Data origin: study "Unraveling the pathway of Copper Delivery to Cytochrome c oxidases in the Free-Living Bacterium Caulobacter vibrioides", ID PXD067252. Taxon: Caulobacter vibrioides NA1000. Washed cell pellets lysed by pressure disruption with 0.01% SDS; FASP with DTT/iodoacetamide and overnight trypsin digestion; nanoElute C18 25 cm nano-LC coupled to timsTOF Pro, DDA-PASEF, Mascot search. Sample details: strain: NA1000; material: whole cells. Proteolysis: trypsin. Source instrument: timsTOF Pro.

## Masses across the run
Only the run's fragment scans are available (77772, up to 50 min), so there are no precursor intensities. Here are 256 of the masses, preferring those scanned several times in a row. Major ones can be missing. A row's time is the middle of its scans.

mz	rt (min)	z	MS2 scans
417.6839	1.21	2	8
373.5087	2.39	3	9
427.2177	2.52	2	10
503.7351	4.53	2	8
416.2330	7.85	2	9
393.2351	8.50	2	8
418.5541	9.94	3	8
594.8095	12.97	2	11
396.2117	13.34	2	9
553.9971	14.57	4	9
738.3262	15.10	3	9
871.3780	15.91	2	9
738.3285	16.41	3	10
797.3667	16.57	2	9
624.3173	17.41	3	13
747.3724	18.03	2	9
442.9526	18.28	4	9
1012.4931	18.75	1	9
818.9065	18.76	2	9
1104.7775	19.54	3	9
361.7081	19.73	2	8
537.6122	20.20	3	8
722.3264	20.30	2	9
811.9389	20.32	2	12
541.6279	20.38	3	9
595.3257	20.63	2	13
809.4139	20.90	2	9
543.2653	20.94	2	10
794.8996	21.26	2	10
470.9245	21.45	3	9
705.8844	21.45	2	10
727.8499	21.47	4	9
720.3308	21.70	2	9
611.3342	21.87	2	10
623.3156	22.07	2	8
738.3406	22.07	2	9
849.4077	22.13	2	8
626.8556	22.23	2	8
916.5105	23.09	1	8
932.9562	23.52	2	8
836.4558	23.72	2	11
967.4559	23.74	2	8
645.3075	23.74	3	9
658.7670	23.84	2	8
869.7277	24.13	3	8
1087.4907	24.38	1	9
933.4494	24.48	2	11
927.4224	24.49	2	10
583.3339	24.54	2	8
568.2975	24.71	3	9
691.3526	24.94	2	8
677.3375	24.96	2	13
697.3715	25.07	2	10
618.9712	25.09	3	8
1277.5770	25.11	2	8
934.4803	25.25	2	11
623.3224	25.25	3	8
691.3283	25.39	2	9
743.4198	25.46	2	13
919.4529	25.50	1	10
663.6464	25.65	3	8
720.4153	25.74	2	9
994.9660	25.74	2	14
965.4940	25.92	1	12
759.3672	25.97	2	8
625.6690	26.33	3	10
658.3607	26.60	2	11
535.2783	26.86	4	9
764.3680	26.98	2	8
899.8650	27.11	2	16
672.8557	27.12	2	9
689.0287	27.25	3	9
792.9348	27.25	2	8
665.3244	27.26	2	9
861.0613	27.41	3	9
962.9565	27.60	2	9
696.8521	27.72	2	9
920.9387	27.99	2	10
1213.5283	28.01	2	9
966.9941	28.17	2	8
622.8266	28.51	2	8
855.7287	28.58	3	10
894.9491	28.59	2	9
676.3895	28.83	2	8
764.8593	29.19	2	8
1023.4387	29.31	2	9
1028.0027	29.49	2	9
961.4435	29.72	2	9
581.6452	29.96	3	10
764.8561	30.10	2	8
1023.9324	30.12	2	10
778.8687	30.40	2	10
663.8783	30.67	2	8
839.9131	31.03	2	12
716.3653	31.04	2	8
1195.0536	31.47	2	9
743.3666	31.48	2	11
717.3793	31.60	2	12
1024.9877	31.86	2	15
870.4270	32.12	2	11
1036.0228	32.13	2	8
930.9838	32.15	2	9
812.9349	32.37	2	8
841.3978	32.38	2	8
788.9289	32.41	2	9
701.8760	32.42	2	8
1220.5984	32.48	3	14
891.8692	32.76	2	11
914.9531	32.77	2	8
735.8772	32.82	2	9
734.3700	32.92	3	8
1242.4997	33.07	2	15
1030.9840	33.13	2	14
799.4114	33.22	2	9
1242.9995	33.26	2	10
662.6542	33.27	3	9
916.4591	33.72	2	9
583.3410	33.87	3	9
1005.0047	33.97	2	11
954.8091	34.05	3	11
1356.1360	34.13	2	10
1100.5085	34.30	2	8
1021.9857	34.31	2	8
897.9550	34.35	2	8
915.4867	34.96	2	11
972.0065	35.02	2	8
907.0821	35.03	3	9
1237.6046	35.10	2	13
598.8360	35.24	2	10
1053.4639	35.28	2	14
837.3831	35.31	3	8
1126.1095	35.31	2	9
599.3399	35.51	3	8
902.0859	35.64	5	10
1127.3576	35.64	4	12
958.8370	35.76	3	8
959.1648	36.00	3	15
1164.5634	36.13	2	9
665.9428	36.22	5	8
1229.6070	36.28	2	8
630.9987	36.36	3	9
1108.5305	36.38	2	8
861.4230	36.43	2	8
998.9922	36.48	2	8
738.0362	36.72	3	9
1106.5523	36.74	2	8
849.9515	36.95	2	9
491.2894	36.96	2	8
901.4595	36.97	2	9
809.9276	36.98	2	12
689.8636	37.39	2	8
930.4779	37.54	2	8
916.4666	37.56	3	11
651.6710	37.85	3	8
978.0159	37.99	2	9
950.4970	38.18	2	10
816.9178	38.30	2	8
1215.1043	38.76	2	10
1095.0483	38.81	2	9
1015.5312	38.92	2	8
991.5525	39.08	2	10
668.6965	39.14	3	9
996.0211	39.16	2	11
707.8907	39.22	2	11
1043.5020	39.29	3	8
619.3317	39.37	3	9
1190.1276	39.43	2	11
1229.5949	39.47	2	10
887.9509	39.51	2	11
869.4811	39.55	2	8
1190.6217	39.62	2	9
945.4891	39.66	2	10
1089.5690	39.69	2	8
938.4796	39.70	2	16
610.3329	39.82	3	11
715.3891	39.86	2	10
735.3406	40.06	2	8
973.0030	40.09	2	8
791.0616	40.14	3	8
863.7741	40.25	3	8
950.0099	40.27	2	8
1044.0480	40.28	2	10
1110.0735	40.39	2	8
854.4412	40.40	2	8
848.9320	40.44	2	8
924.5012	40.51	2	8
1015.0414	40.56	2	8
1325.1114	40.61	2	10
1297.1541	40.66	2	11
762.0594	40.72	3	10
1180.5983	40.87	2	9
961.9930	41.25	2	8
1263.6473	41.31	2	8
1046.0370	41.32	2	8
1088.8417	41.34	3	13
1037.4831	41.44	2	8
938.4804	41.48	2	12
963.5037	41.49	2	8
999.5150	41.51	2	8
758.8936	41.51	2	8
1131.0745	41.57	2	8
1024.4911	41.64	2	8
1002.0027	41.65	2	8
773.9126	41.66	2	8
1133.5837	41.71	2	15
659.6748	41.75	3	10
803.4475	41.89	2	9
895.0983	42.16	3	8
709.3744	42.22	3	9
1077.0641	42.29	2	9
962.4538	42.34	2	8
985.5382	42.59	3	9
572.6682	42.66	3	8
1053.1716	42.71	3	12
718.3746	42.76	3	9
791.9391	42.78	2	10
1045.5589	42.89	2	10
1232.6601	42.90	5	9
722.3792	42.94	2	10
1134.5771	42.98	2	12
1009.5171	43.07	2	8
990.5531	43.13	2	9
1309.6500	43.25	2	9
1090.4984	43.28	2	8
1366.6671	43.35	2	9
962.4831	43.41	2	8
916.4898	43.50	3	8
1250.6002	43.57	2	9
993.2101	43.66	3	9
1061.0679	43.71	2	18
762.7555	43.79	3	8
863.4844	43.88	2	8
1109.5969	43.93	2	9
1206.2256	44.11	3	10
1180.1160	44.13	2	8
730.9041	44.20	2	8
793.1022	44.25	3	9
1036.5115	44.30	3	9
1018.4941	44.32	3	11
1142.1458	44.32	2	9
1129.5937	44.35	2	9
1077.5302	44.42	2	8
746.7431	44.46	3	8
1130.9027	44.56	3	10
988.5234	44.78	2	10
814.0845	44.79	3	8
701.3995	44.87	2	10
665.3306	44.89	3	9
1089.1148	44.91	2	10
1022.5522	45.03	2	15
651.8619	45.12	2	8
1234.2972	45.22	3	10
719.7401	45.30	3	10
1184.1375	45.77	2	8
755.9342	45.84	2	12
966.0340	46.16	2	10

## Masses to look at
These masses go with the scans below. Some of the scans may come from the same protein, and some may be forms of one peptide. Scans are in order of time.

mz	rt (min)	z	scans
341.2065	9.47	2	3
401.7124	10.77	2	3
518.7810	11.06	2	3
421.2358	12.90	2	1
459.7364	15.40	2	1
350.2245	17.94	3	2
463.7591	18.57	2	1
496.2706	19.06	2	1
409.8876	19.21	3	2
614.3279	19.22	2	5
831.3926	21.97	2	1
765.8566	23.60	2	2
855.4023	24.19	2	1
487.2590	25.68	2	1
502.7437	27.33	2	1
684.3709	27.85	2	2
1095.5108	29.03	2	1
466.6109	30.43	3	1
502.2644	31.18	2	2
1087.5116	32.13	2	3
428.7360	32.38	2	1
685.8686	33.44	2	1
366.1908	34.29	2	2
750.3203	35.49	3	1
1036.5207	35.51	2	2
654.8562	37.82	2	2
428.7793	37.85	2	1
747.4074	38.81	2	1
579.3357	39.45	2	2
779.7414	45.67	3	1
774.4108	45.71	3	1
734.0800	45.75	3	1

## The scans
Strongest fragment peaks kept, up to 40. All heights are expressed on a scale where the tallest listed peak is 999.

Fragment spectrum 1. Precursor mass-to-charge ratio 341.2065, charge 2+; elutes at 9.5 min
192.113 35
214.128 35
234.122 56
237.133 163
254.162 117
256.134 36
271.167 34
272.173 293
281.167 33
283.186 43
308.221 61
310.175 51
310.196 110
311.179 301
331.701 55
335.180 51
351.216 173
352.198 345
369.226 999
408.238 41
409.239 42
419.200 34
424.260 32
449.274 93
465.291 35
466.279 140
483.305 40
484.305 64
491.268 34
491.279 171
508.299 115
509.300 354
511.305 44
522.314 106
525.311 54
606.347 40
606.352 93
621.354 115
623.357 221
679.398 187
Peptide: not identified

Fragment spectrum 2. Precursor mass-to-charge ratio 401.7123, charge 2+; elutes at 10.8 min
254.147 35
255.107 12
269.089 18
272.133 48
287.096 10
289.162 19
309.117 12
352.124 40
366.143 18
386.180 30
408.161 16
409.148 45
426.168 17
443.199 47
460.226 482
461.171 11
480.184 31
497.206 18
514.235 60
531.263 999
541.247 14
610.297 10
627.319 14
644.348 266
Peptide: GTLAGNNR [0.99]
Fragment assignments:
y2 289.162
y4 460.226
y5 531.263
y6 644.348
y2-NH3 272.133
y3-NH3 386.180
y4-NH3 443.199
y5-NH3 514.235
y6-NH3 627.319
b3-H2O 254.147
b7-H2O 610.297

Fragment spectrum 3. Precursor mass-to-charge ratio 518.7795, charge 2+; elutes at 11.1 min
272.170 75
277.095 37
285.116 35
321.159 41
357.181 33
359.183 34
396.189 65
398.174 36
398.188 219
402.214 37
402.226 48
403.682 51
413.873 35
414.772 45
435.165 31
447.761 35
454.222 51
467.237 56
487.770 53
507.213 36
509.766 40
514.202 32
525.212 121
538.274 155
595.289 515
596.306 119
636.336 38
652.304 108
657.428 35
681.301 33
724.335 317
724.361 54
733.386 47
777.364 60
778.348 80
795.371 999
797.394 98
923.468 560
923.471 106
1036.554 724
Peptide: LKAEGHEPR [0.99]
Fragment assignments:
y2 272.170
y4 538.274
y5 595.289
y6 724.335
y7 795.371
y7++ 398.188
y8 923.468
b6 636.336
y7-H2O 777.364
y7-NH3 778.348
parent-H2O++ 509.766
parent 1036.554

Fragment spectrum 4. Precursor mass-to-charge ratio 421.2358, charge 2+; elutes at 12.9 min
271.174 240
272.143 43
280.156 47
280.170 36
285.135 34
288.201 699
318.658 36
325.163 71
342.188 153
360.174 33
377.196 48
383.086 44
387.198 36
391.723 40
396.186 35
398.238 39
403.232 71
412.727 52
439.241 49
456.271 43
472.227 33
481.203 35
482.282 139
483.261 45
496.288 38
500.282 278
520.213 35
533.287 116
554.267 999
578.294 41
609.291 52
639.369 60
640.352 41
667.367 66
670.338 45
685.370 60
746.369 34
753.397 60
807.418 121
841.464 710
Peptide: ANRPDLR [0.90]
Fragment assignments:
y2 288.201
y3 403.232
y4 500.282
b3 342.188
b4 439.241
b5 554.267
y2-NH3 271.174
y6-NH3 753.397
b3-NH3 325.163
parent 841.464

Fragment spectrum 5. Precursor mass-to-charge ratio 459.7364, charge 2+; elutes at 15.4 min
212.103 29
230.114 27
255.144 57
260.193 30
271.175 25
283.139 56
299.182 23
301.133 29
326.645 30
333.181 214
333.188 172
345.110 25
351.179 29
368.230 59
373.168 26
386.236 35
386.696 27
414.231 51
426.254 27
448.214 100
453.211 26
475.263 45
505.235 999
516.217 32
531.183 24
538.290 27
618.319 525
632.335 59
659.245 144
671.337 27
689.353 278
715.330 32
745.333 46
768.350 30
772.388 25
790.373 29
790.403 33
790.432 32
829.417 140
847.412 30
Peptide: AGTALGDASR [0.99]
Fragment assignments:
y3 333.188
y4 448.214
y5 505.235
y6 618.319
y7 689.353
y8 790.403
y9 847.412
b3 230.114
b5 414.231
y7-H2O 671.337
y8-H2O 772.388
y8-H2O++ 386.696
y9-H2O 829.417
b3-H2O 212.103
b4-H2O 283.139
a5 386.236

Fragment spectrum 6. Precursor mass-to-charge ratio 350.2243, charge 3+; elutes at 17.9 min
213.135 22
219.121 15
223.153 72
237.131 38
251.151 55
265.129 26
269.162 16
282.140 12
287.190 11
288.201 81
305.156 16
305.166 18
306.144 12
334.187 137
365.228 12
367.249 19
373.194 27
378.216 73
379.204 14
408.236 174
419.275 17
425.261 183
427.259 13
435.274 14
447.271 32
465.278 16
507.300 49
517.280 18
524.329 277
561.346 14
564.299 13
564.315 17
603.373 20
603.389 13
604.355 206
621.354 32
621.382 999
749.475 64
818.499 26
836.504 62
Peptide: VLSKPVHLR [0.99]
Fragment assignments:
y2 288.201
y3 425.261
y3++ 213.135
y4 524.329
y5 621.382
y6 749.475
y7 836.504
y3-NH3 408.236
y4-NH3 507.300
y5-NH3 604.355
y7-H2O 818.499
int(HL-CO) 223.153
int(VH) 237.131
int(HL) 251.151
int(PVH) 334.187
int(PVHL) 447.271

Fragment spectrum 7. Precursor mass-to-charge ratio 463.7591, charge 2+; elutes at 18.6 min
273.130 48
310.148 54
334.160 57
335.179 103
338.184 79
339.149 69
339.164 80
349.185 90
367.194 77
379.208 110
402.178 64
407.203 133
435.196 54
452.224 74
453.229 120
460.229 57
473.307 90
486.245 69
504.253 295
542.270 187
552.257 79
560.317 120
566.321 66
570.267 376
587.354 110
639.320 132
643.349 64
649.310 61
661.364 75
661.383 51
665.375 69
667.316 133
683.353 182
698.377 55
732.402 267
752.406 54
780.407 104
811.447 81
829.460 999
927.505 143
Peptide: unknown

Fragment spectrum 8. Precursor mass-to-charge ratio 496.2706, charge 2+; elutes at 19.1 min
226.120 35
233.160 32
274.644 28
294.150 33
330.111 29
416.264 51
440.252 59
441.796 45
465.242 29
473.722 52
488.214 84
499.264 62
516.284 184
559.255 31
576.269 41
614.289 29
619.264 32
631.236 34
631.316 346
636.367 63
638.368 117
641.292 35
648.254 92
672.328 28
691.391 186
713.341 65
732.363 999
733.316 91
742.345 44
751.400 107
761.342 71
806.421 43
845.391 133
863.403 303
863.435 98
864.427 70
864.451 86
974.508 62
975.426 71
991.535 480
Peptide: KGDFQLQR [0.90]
Fragment assignments:
y3 416.264
y5 691.391
y6 806.421
y7 863.435
b5-NH3 559.255
b6-NH3 672.328
parent 991.535

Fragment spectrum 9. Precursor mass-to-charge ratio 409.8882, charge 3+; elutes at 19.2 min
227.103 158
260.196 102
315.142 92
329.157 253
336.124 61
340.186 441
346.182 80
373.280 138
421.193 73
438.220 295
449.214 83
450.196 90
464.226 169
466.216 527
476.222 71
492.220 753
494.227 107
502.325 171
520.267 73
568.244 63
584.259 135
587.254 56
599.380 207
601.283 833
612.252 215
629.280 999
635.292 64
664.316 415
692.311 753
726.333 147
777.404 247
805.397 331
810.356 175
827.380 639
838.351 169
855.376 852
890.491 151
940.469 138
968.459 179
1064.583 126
Peptide: YGDRHPELLK [0.99]
Fragment assignments:
y2 260.196
y3 373.280
y4 502.325
y5 599.380
y9 1064.583
b3 336.124
b4 492.220
b5 629.280
b5++ 315.142
b6 726.333
b7 855.376
b8 968.459
b5-NH3 612.252
b7-NH3 838.351
b8-NH3++ 476.222
a4 464.226
a5 601.283
a7 827.380
a8 940.469
int(PE) 227.103
int(GDR) 329.157
int(PEL) 340.186
int(GDRH) 466.216
int(RHPE) 520.267

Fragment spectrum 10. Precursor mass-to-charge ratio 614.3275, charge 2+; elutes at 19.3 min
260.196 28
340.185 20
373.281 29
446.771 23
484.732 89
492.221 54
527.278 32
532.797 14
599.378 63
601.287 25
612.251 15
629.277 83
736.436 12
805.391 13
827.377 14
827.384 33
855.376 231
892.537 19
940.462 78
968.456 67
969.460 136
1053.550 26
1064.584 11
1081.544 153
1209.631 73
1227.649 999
Same neutral mass as scan 9, in a different charge state and at about the same time. The peaks in common include scan 9's b4, b5, b7, b8, y2, y3, y5 and y9.
Peptide: YGDRHPELLK [0.99]
Fragment assignments:
y2 260.196
y3 373.281
y5 599.378
y6 736.436
y7 892.537
y7++ 446.771
y9 1064.584
y9++ 532.797
b4 492.221
b5 629.277
b7 855.376
b8 968.456
b8++ 484.732
b9 1081.544
b5-NH3 612.251
a5 601.287
a7 827.377
a8 940.462
a9 1053.550
parent 1227.649
int(PEL) 340.185

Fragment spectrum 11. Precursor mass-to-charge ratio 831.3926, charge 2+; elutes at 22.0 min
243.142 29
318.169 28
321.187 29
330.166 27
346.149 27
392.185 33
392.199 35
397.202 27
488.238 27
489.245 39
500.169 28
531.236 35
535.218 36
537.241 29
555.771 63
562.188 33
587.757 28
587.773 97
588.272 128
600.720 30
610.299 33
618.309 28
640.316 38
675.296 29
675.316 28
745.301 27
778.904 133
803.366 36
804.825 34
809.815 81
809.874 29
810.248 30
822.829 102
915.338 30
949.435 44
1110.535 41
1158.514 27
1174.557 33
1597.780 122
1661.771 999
Peptide: TGITDPQFQHQM(ox)SR [0.60]
Fragment assignments:
y4 537.241
y7 949.435
y9 1174.557
y9++ 587.773
b5 488.238
parent 1661.771
y9++ isotope 588.272

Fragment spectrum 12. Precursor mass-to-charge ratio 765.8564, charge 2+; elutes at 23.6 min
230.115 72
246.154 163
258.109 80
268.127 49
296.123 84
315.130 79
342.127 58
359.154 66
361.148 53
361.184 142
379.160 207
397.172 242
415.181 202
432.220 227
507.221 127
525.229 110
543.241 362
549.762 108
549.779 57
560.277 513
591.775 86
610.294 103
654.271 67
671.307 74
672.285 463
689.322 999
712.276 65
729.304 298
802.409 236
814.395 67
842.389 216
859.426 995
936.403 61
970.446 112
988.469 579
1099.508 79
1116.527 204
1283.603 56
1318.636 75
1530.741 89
Peptide: (pyro)-QTTTQEGIEQADAR [0.99]
Fragment assignments:
y2 246.154
y3 361.184
y4 432.220
y5 560.277
y6 689.322
y7 802.409
y8 859.426
y9 988.469
y10 1116.527
y12 1318.636
b4 415.181
b5 543.241
b6 672.285
b7 729.304
b8 842.389
y6-H2O 671.307
y10-H2O++ 549.762
b3-H2O 296.123
b4-H2O 397.172
b5-H2O 525.229
b6-H2O 654.271
b7-NH3 712.276
a8 814.395
int(TQ) 230.115
int(QE) 258.109
int(QEG) 315.130
int(TQE) 359.154

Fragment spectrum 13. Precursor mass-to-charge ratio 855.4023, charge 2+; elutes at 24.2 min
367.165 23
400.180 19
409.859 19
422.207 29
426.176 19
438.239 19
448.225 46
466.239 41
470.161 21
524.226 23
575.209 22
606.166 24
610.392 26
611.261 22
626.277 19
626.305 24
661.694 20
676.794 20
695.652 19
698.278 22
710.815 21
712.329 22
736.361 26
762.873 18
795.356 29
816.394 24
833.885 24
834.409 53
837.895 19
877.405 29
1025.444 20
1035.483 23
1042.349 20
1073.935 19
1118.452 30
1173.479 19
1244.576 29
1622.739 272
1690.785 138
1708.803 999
Peptide: VGAHTPAEAPPTGFDDK [0.60]
Fragment assignments:
y4 524.226
y12 1244.576
b5 466.239
b9 834.409
b5-H2O 448.225
b9-H2O 816.394

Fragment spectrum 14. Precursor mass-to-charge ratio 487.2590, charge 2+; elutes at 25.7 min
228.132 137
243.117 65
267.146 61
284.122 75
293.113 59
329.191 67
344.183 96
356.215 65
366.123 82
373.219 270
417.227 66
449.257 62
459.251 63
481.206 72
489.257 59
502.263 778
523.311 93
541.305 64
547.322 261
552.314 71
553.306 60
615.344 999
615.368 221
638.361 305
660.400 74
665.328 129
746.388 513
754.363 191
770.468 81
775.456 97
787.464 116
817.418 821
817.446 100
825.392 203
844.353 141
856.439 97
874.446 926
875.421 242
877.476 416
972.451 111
Peptide: VGAMIETPR [0.99]
Fragment assignments:
y3 373.219
y4 502.263
y5 615.344
y6 746.388
y7 817.418
y8 874.446
b3 228.132
y4-NH3++ 243.117
y8-H2O 856.439
int(IET) 344.183

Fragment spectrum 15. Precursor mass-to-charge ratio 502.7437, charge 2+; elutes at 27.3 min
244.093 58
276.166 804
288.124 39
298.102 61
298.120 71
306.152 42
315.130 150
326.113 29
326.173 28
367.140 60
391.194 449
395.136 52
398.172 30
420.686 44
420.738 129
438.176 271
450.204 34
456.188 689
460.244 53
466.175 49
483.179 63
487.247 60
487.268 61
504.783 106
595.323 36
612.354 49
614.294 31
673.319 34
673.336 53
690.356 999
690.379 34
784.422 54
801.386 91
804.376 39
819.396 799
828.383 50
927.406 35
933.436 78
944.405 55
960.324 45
Peptide: ANEWLDTR [0.99]
Fragment assignments:
y2 276.166
y3 391.194
y5 690.356
y6 819.396
y7 933.436
b3 315.130
b5 614.294
y4-NH3 487.247
y5-NH3 673.336
y6-H2O 801.386
b3-NH3 298.102
int(NE) 244.093

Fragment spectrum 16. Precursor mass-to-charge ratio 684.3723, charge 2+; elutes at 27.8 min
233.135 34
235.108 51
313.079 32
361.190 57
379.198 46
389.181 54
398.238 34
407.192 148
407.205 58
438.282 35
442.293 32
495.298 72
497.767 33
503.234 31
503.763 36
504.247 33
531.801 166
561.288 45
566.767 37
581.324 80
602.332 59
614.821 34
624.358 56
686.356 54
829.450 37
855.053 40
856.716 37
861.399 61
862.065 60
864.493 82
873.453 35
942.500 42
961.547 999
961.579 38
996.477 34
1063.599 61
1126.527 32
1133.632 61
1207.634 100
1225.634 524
Peptide: FSATPGAIQGPPPK [0.90]
Fragment assignments:
y5 495.298
y9 864.493
y10 961.547
y11++ 531.801
y12 1133.632
b2 235.108
b4 407.192
b5 504.247
b9 873.453
b4-H2O 389.181
a4 379.198

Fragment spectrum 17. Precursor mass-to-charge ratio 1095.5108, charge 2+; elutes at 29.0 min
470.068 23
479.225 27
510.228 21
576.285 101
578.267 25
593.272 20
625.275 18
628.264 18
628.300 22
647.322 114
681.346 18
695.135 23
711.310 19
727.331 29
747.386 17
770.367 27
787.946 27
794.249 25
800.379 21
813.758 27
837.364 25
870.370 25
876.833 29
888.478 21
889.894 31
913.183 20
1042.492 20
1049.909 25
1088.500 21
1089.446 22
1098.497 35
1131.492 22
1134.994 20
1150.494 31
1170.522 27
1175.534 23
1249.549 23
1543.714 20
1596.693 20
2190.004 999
Peptide: GVAGDQQAALMGQGC(cam)VAPGQM(ox)K [0.60]
Fragment assignments:
y4 479.225
y5 576.285
y6 647.322
b8 727.331
b11 1042.492
b16 1543.714
y11-NH3 1131.492
b6-H2O 510.228
parent 2190.004

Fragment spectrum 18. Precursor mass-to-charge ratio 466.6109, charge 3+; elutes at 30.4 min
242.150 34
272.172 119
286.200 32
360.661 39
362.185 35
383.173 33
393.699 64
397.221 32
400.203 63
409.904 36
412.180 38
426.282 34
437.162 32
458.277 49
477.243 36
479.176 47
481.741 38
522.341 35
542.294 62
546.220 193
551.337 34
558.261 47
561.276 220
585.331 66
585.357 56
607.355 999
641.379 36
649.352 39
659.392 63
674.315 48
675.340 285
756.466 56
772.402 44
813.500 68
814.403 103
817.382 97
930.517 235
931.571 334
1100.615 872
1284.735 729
Peptide: IALGLVRPTSGSAR [0.90]
Fragment assignments:
y5 477.243
y7 675.340
y9 930.517
y11 1100.615
y12++ 607.355
y13 1284.735
y8-NH3 814.403
y11-NH3++ 542.294
int(ALG) 242.150
int(GLVR) 426.282

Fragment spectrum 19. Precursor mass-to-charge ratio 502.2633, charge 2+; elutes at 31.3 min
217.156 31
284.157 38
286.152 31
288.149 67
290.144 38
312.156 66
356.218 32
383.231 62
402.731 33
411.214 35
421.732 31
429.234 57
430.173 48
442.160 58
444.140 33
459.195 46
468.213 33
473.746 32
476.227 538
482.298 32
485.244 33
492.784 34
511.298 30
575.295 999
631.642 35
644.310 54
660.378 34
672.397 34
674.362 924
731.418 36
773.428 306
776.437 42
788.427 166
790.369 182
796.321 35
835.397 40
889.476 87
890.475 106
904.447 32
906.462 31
Peptide: ETVVVWDR [0.99]
Fragment assignments:
y2 290.144
y3 476.227
y4 575.295
y4++ 288.149
y5 674.362
y6 773.428
b4 429.234
y3-NH3 459.195
b3-H2O 312.156
int(VW) 286.152

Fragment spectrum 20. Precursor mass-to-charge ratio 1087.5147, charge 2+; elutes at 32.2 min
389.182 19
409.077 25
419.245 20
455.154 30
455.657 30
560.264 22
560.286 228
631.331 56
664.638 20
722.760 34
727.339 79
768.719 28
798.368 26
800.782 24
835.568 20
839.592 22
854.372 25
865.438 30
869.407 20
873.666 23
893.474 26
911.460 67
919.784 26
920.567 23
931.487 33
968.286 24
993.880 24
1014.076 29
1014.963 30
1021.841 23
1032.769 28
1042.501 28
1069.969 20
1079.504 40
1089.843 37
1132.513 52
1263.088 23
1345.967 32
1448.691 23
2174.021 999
Peptide: GVAGDQQAALMGQGC(cam)VAPGQMK [0.90]
Fragment assignments:
y5 560.286
y6 631.331
y11 1132.513
b8 727.339
b9 798.368
b10 911.460
b11 1042.501
y3-NH3 389.182
parent 2174.021

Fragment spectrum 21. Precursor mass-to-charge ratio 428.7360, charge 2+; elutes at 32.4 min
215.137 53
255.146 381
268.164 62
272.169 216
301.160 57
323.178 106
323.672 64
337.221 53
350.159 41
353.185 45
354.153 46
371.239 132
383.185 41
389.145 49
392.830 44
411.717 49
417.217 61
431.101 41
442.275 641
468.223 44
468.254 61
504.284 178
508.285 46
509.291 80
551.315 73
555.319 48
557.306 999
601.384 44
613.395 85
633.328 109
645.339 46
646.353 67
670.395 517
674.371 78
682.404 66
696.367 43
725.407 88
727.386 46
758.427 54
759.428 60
Peptide: WLDAVPR [0.99]
Fragment assignments:
y2 272.169
y3 371.239
y4 442.275
y5 557.306
y6 670.395
y2-NH3 255.146
b4-H2O 468.223
int(AVP) 268.164

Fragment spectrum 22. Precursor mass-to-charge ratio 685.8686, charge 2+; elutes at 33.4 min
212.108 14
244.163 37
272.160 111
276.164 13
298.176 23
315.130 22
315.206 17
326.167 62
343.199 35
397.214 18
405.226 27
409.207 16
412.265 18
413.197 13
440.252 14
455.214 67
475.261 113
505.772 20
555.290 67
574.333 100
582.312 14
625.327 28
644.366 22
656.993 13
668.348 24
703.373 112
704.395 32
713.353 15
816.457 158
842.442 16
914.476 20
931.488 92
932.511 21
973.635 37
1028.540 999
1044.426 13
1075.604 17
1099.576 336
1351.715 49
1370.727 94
Peptide: TGIAPDLEVAQTR [0.99]
Fragment assignments:
y2 276.164
y4 475.261
y5 574.333
y6 703.373
y7 816.457
y8 931.488
y9 1028.540
y10 1099.576
b3 272.160
b4 343.199
b5 440.252
y9-H2O++ 505.772
a3 244.163
parent 1370.727
int(PDLE) 455.214

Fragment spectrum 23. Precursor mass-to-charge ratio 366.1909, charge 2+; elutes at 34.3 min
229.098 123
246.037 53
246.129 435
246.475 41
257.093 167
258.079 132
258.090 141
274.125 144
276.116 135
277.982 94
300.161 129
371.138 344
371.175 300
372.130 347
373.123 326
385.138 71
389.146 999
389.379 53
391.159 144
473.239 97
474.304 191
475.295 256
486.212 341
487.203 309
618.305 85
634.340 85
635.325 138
Peptide: not identified

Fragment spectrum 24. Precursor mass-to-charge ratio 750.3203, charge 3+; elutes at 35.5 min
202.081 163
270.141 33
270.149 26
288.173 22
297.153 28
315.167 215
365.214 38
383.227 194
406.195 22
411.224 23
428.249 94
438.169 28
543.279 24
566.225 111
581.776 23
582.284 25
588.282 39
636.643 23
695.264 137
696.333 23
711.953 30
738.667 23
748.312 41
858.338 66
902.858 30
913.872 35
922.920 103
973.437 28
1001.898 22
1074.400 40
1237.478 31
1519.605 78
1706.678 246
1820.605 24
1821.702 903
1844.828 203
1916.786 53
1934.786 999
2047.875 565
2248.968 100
Peptide: SNLLDGGAHFYDTYEC(cam)SDGK [0.99]
Fragment assignments:
y4 406.195
y5 566.225
y6 695.264
y7 858.338
y9 1074.400
y10 1237.478
y15 1706.678
y16 1821.702
y17 1934.786
y18 2047.875
b2 202.081
b3 315.167
b4 428.249
b5 543.279
b11++ 588.282
y16-NH3++ 902.858
y17-H2O 1916.786
b3-H2O 297.153
b4-NH3 411.224
b6-H2O 582.284
b16-NH3++ 913.872

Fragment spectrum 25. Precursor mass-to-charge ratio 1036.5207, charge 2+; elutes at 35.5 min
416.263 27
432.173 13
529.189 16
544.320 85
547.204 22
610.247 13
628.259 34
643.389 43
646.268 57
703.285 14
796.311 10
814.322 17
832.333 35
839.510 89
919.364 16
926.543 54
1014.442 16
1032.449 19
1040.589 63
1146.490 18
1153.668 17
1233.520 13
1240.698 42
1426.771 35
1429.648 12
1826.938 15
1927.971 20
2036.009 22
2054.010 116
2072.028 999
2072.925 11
Peptide: GSTGEDVGESLNSPVVQQLR [0.99]
Fragment assignments:
y3 416.263
y4 544.320
y5 643.389
y7 839.510
y8 926.543
y9 1040.589
y10 1153.668
y11 1240.698
y13 1426.771
y17 1826.938
y18 1927.971
b5 432.173
b6 547.204
b7 646.268
b8 703.285
b9 832.333
b10 919.364
b11 1032.449
b12 1146.490
b13 1233.520
b15 1429.648
b6-H2O 529.189
b7-H2O 628.259
b9-H2O 814.322
b11-H2O 1014.442
parent 2072.028

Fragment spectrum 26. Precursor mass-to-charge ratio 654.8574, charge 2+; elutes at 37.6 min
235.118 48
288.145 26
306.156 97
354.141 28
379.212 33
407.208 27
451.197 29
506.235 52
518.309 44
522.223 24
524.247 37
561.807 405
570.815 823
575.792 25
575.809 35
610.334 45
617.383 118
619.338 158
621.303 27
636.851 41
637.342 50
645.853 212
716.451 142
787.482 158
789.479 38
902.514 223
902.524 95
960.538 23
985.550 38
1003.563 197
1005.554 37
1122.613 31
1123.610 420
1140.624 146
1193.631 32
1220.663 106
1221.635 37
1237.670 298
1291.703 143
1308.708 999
Peptide: APHTDAVVMLVR [0.99]
Fragment assignments:
y4 518.309
y5 617.383
y6 716.451
y7 787.482
y8 902.514
y9 1003.563
y10 1140.624
y10++ 570.815
y11 1237.670
y11++ 619.338
b3 306.156
b4 407.208
b5 522.223
y9-H2O 985.550
y10-H2O 1122.613
y10-NH3 1123.610
y10-H2O++ 561.807
y11-NH3 1220.663
y11-H2O++ 610.334
b3-H2O 288.145
a4 379.212
parent-H2O++ 645.853
parent 1308.708
int(PH) 235.118
int(HTD) 354.141
int(PHTD) 451.197
int(PHTDAV) 621.303

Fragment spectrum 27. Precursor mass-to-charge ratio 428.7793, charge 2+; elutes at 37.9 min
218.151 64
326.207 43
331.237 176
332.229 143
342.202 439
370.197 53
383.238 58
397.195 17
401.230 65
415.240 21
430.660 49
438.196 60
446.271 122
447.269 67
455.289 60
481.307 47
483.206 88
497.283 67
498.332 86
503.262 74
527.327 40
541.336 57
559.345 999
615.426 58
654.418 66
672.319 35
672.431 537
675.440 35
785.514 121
Peptide: ALIIDLAK [0.99]
Fragment assignments:
y2 218.151
y3 331.237
y5 559.345
y6 672.431
y7 785.514
y5-H2O 541.336
y6-H2O 654.418
int(IID) 342.202
int(LIID) 455.289

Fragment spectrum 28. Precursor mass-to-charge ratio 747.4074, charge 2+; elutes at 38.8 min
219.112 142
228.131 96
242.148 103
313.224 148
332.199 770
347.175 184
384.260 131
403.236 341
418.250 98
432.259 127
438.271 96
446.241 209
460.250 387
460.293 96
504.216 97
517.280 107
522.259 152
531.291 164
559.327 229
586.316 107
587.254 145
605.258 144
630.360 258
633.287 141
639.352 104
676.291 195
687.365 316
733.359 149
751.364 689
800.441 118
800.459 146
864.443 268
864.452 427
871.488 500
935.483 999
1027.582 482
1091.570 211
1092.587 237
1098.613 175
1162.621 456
Peptide: AFIAGVALTQM(ox)DLK [0.99]
Fragment assignments:
y4 522.259
y6 751.364
y7 864.452
y8 935.483
y10 1091.570
y11 1162.621
b2 219.112
b3 332.199
b4 403.236
b5 460.250
b6 559.327
b7 630.360
y5-CH4SO 586.316
y5-NH3 633.287
y6-CH4SO 687.365
y6-H2O 733.359
y8-CH4SO 871.488
y10-CH4SO 1027.582
y11-CH4SO 1098.613
a5 432.259
int(IAG) 242.148

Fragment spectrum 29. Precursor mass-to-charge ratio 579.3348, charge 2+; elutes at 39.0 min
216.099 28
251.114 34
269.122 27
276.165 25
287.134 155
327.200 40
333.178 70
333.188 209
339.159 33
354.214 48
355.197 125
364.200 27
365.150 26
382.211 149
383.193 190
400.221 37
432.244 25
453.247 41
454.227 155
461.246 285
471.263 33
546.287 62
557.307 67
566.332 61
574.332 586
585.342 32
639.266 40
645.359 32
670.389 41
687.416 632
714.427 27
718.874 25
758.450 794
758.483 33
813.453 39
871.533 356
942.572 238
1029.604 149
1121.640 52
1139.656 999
Peptide: QSALALLQGTR [0.99]
Fragment assignments:
y2 276.165
y3 333.188
y4 461.246
y5 574.332
y6 687.416
y7 758.450
y8 871.533
y9 942.572
y10 1029.604
b2 216.099
b3 287.134
b4 400.221
b5 471.263
y5-NH3 557.307
y6-NH3 670.389
b3-H2O 269.122
b4-H2O 382.211
b4-NH3 383.193
b5-H2O 453.247
b5-NH3 454.227
b6-H2O 566.332

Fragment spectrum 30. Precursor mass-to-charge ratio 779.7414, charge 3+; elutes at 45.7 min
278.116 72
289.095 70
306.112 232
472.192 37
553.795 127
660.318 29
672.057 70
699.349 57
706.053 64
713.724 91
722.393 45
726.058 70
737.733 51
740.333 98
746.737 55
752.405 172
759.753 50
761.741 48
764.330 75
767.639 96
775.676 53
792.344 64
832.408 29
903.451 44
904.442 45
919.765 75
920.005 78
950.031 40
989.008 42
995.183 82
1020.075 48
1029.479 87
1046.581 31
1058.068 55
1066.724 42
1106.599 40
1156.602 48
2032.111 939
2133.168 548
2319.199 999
Peptide: GM(ox)TPPDYLLVKPLSSFAESLR [0.60]
Fragment assignments:
y6 722.393
y10 1106.599
y10++ 553.795
y18 2032.111
y19 2133.168
b3 306.112
y19-H2O++ 1058.068
a3 278.116

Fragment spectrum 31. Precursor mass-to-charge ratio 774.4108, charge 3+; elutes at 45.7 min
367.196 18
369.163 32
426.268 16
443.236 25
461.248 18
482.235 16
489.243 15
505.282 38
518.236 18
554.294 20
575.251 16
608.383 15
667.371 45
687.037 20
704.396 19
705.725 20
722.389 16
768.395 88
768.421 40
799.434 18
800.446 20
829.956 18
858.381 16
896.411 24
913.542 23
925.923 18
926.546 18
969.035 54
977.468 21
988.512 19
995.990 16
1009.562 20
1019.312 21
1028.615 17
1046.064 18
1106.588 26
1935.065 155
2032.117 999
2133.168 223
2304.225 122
Peptide: GMTPPDYLLVKPLSSFAESLR [0.90]
Fragment assignments:
y6 722.389
y10 1106.588
y17 1935.065
y18 2032.117
y19 2133.168
b4-H2O 369.163
b13-H2O++ 704.396

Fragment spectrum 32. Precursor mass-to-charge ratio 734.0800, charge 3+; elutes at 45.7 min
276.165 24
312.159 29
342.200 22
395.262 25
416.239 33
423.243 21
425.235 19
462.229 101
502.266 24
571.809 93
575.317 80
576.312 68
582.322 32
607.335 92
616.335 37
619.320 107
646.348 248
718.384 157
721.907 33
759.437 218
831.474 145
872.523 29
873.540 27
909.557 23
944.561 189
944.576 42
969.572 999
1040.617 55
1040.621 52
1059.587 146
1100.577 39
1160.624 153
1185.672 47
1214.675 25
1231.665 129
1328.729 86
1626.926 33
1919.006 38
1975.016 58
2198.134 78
Peptide: GRYEIVLLDTAPLLAIADTR [0.99]
Fragment assignments:
y2 276.165
y4 462.229
y5 575.317
y6 646.348
y7 759.437
y8 872.523
y9 969.572
y10 1040.617
b5 619.320
b6 718.384
b7 831.474
b7++ 416.239
b8 944.561
b9 1059.587
b10 1160.624
b11 1231.665
b11++ 616.335
b12 1328.729
b10-H2O++ 571.809
b11-H2O++ 607.335
int(EIV) 342.200
int(APLL) 395.262

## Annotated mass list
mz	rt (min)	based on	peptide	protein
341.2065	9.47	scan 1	no label	-
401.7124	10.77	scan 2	GTLAGNNR	non-specific protein-tyrosine kinase (A0A0H3C4L4)
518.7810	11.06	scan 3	LKAEGHEPR	glpK
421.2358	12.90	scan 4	ANRPDLR	mutM
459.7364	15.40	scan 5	AGTALGDASR	glpK
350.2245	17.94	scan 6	VLSKPVHLR	cpdR
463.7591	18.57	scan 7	no label	-
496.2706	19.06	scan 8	KGDFQLQR	Carboxy-terminal processing protease (A0A0H3CF90)
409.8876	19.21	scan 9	YGDRHPELLK	non-specific protein-tyrosine kinase (A0A0H3C4L4)
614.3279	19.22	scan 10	YGDRHPELLK	non-specific protein-tyrosine kinase (A0A0H3C4L4)
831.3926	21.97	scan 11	TGITDPQFQHQM(ox)SR (uncertain)	Alpha-methylacyl-CoA racemase (A0A0H3C7Q8), if the peptide is right
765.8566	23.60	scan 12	(pyro)-QTTTQEGIEQADAR	non-specific protein-tyrosine kinase (A0A0H3C4L4)
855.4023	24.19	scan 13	VGAHTPAEAPPTGFDDK (uncertain)	Carboxy-terminal processing protease (A0A0H3CF90), if the peptide is right
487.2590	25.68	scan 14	VGAMIETPR	ABC-type multidrug transport system, ATPase component (A0A0H3C936)
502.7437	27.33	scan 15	ANEWLDTR	non-specific protein-tyrosine kinase (A0A0H3C4L4)
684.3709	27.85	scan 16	FSATPGAIQGPPPK	Alpha-methylacyl-CoA racemase (A0A0H3C7Q8)
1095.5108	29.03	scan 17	GVAGDQQAALMGQGC(cam)VAPGQM(ox)K (uncertain)	glpK, if the peptide is right
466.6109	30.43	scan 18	IALGLVRPTSGSAR	ABC-type multidrug transport system, ATPase component (A0A0H3C936)
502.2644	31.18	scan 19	ETVVVWDR	glpK
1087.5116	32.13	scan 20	GVAGDQQAALMGQGC(cam)VAPGQMK	glpK
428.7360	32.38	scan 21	WLDAVPR	glpK
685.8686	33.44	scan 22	TGIAPDLEVAQTR	Carboxy-terminal processing protease (A0A0H3CF90)
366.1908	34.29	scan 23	no label	-
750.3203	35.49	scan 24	SNLLDGGAHFYDTYEC(cam)SDGK	Alpha-methylacyl-CoA racemase (A0A0H3C7Q8)
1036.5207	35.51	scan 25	GSTGEDVGESLNSPVVQQLR	non-specific protein-tyrosine kinase (A0A0H3C4L4)
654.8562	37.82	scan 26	APHTDAVVMLVR	non-specific protein-tyrosine kinase (A0A0H3C4L4)
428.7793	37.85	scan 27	ALIIDLAK	ABC-type multidrug transport system, ATPase component (A0A0H3C936)
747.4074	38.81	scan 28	AFIAGVALTQM(ox)DLK	non-specific protein-tyrosine kinase (A0A0H3C4L4)
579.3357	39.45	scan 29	QSALALLQGTR	non-specific protein-tyrosine kinase (A0A0H3C4L4)
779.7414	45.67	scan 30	GM(ox)TPPDYLLVKPLSSFAESLR (uncertain)	non-specific protein-tyrosine kinase (A0A0H3C4L4), if the peptide is right
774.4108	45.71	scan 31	GMTPPDYLLVKPLSSFAESLR	non-specific protein-tyrosine kinase (A0A0H3C4L4)
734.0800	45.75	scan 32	GRYEIVLLDTAPLLAIADTR	non-specific protein-tyrosine kinase (A0A0H3C4L4)

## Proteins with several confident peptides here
- Scans 2, 9, 10, 12, 15, 25, 26, 28, 29, 31 and 32: 10 peptides of non-specific protein-tyrosine kinase (CCNA_00163, A0A0H3C4L4). These scans cover residues 215-222, 290-309, 326-335, 381-388, 416-429, 507-527, 649-668, 671-682 and 692-716 of its 739 residues. Scan 30 may belong here too.
- Scans 3, 5, 19, 20 and 21: 5 peptides of Glycerol kinase (glpK, A0A0H3C917). These scans cover residues 24-33, 83-90, 114-122, 239-260 and 487-493 of its 496 residues. Scan 17 may belong here too.
- Scans 8 and 22: 2 peptides of Carboxy-terminal processing protease (CCNA_03548, A0A0H3CF90). These scans cover residues 354-366 and 413-420 of its 464 residues. Scan 13 may belong here too.
- Scans 14, 18 and 27: 3 peptides of ABC-type multidrug transport system, ATPase component (CCNA_01335, A0A0H3C936). These scans cover residues 49-62, 77-85 and 170-177 of its 305 residues.
- Scans 16 and 24: 2 peptides of Alpha-methylacyl-CoA racemase (CCNA_01917, A0A0H3C7Q8). These scans cover residues 214-233 and 334-347 of its 375 residues. Scan 11 may belong here too.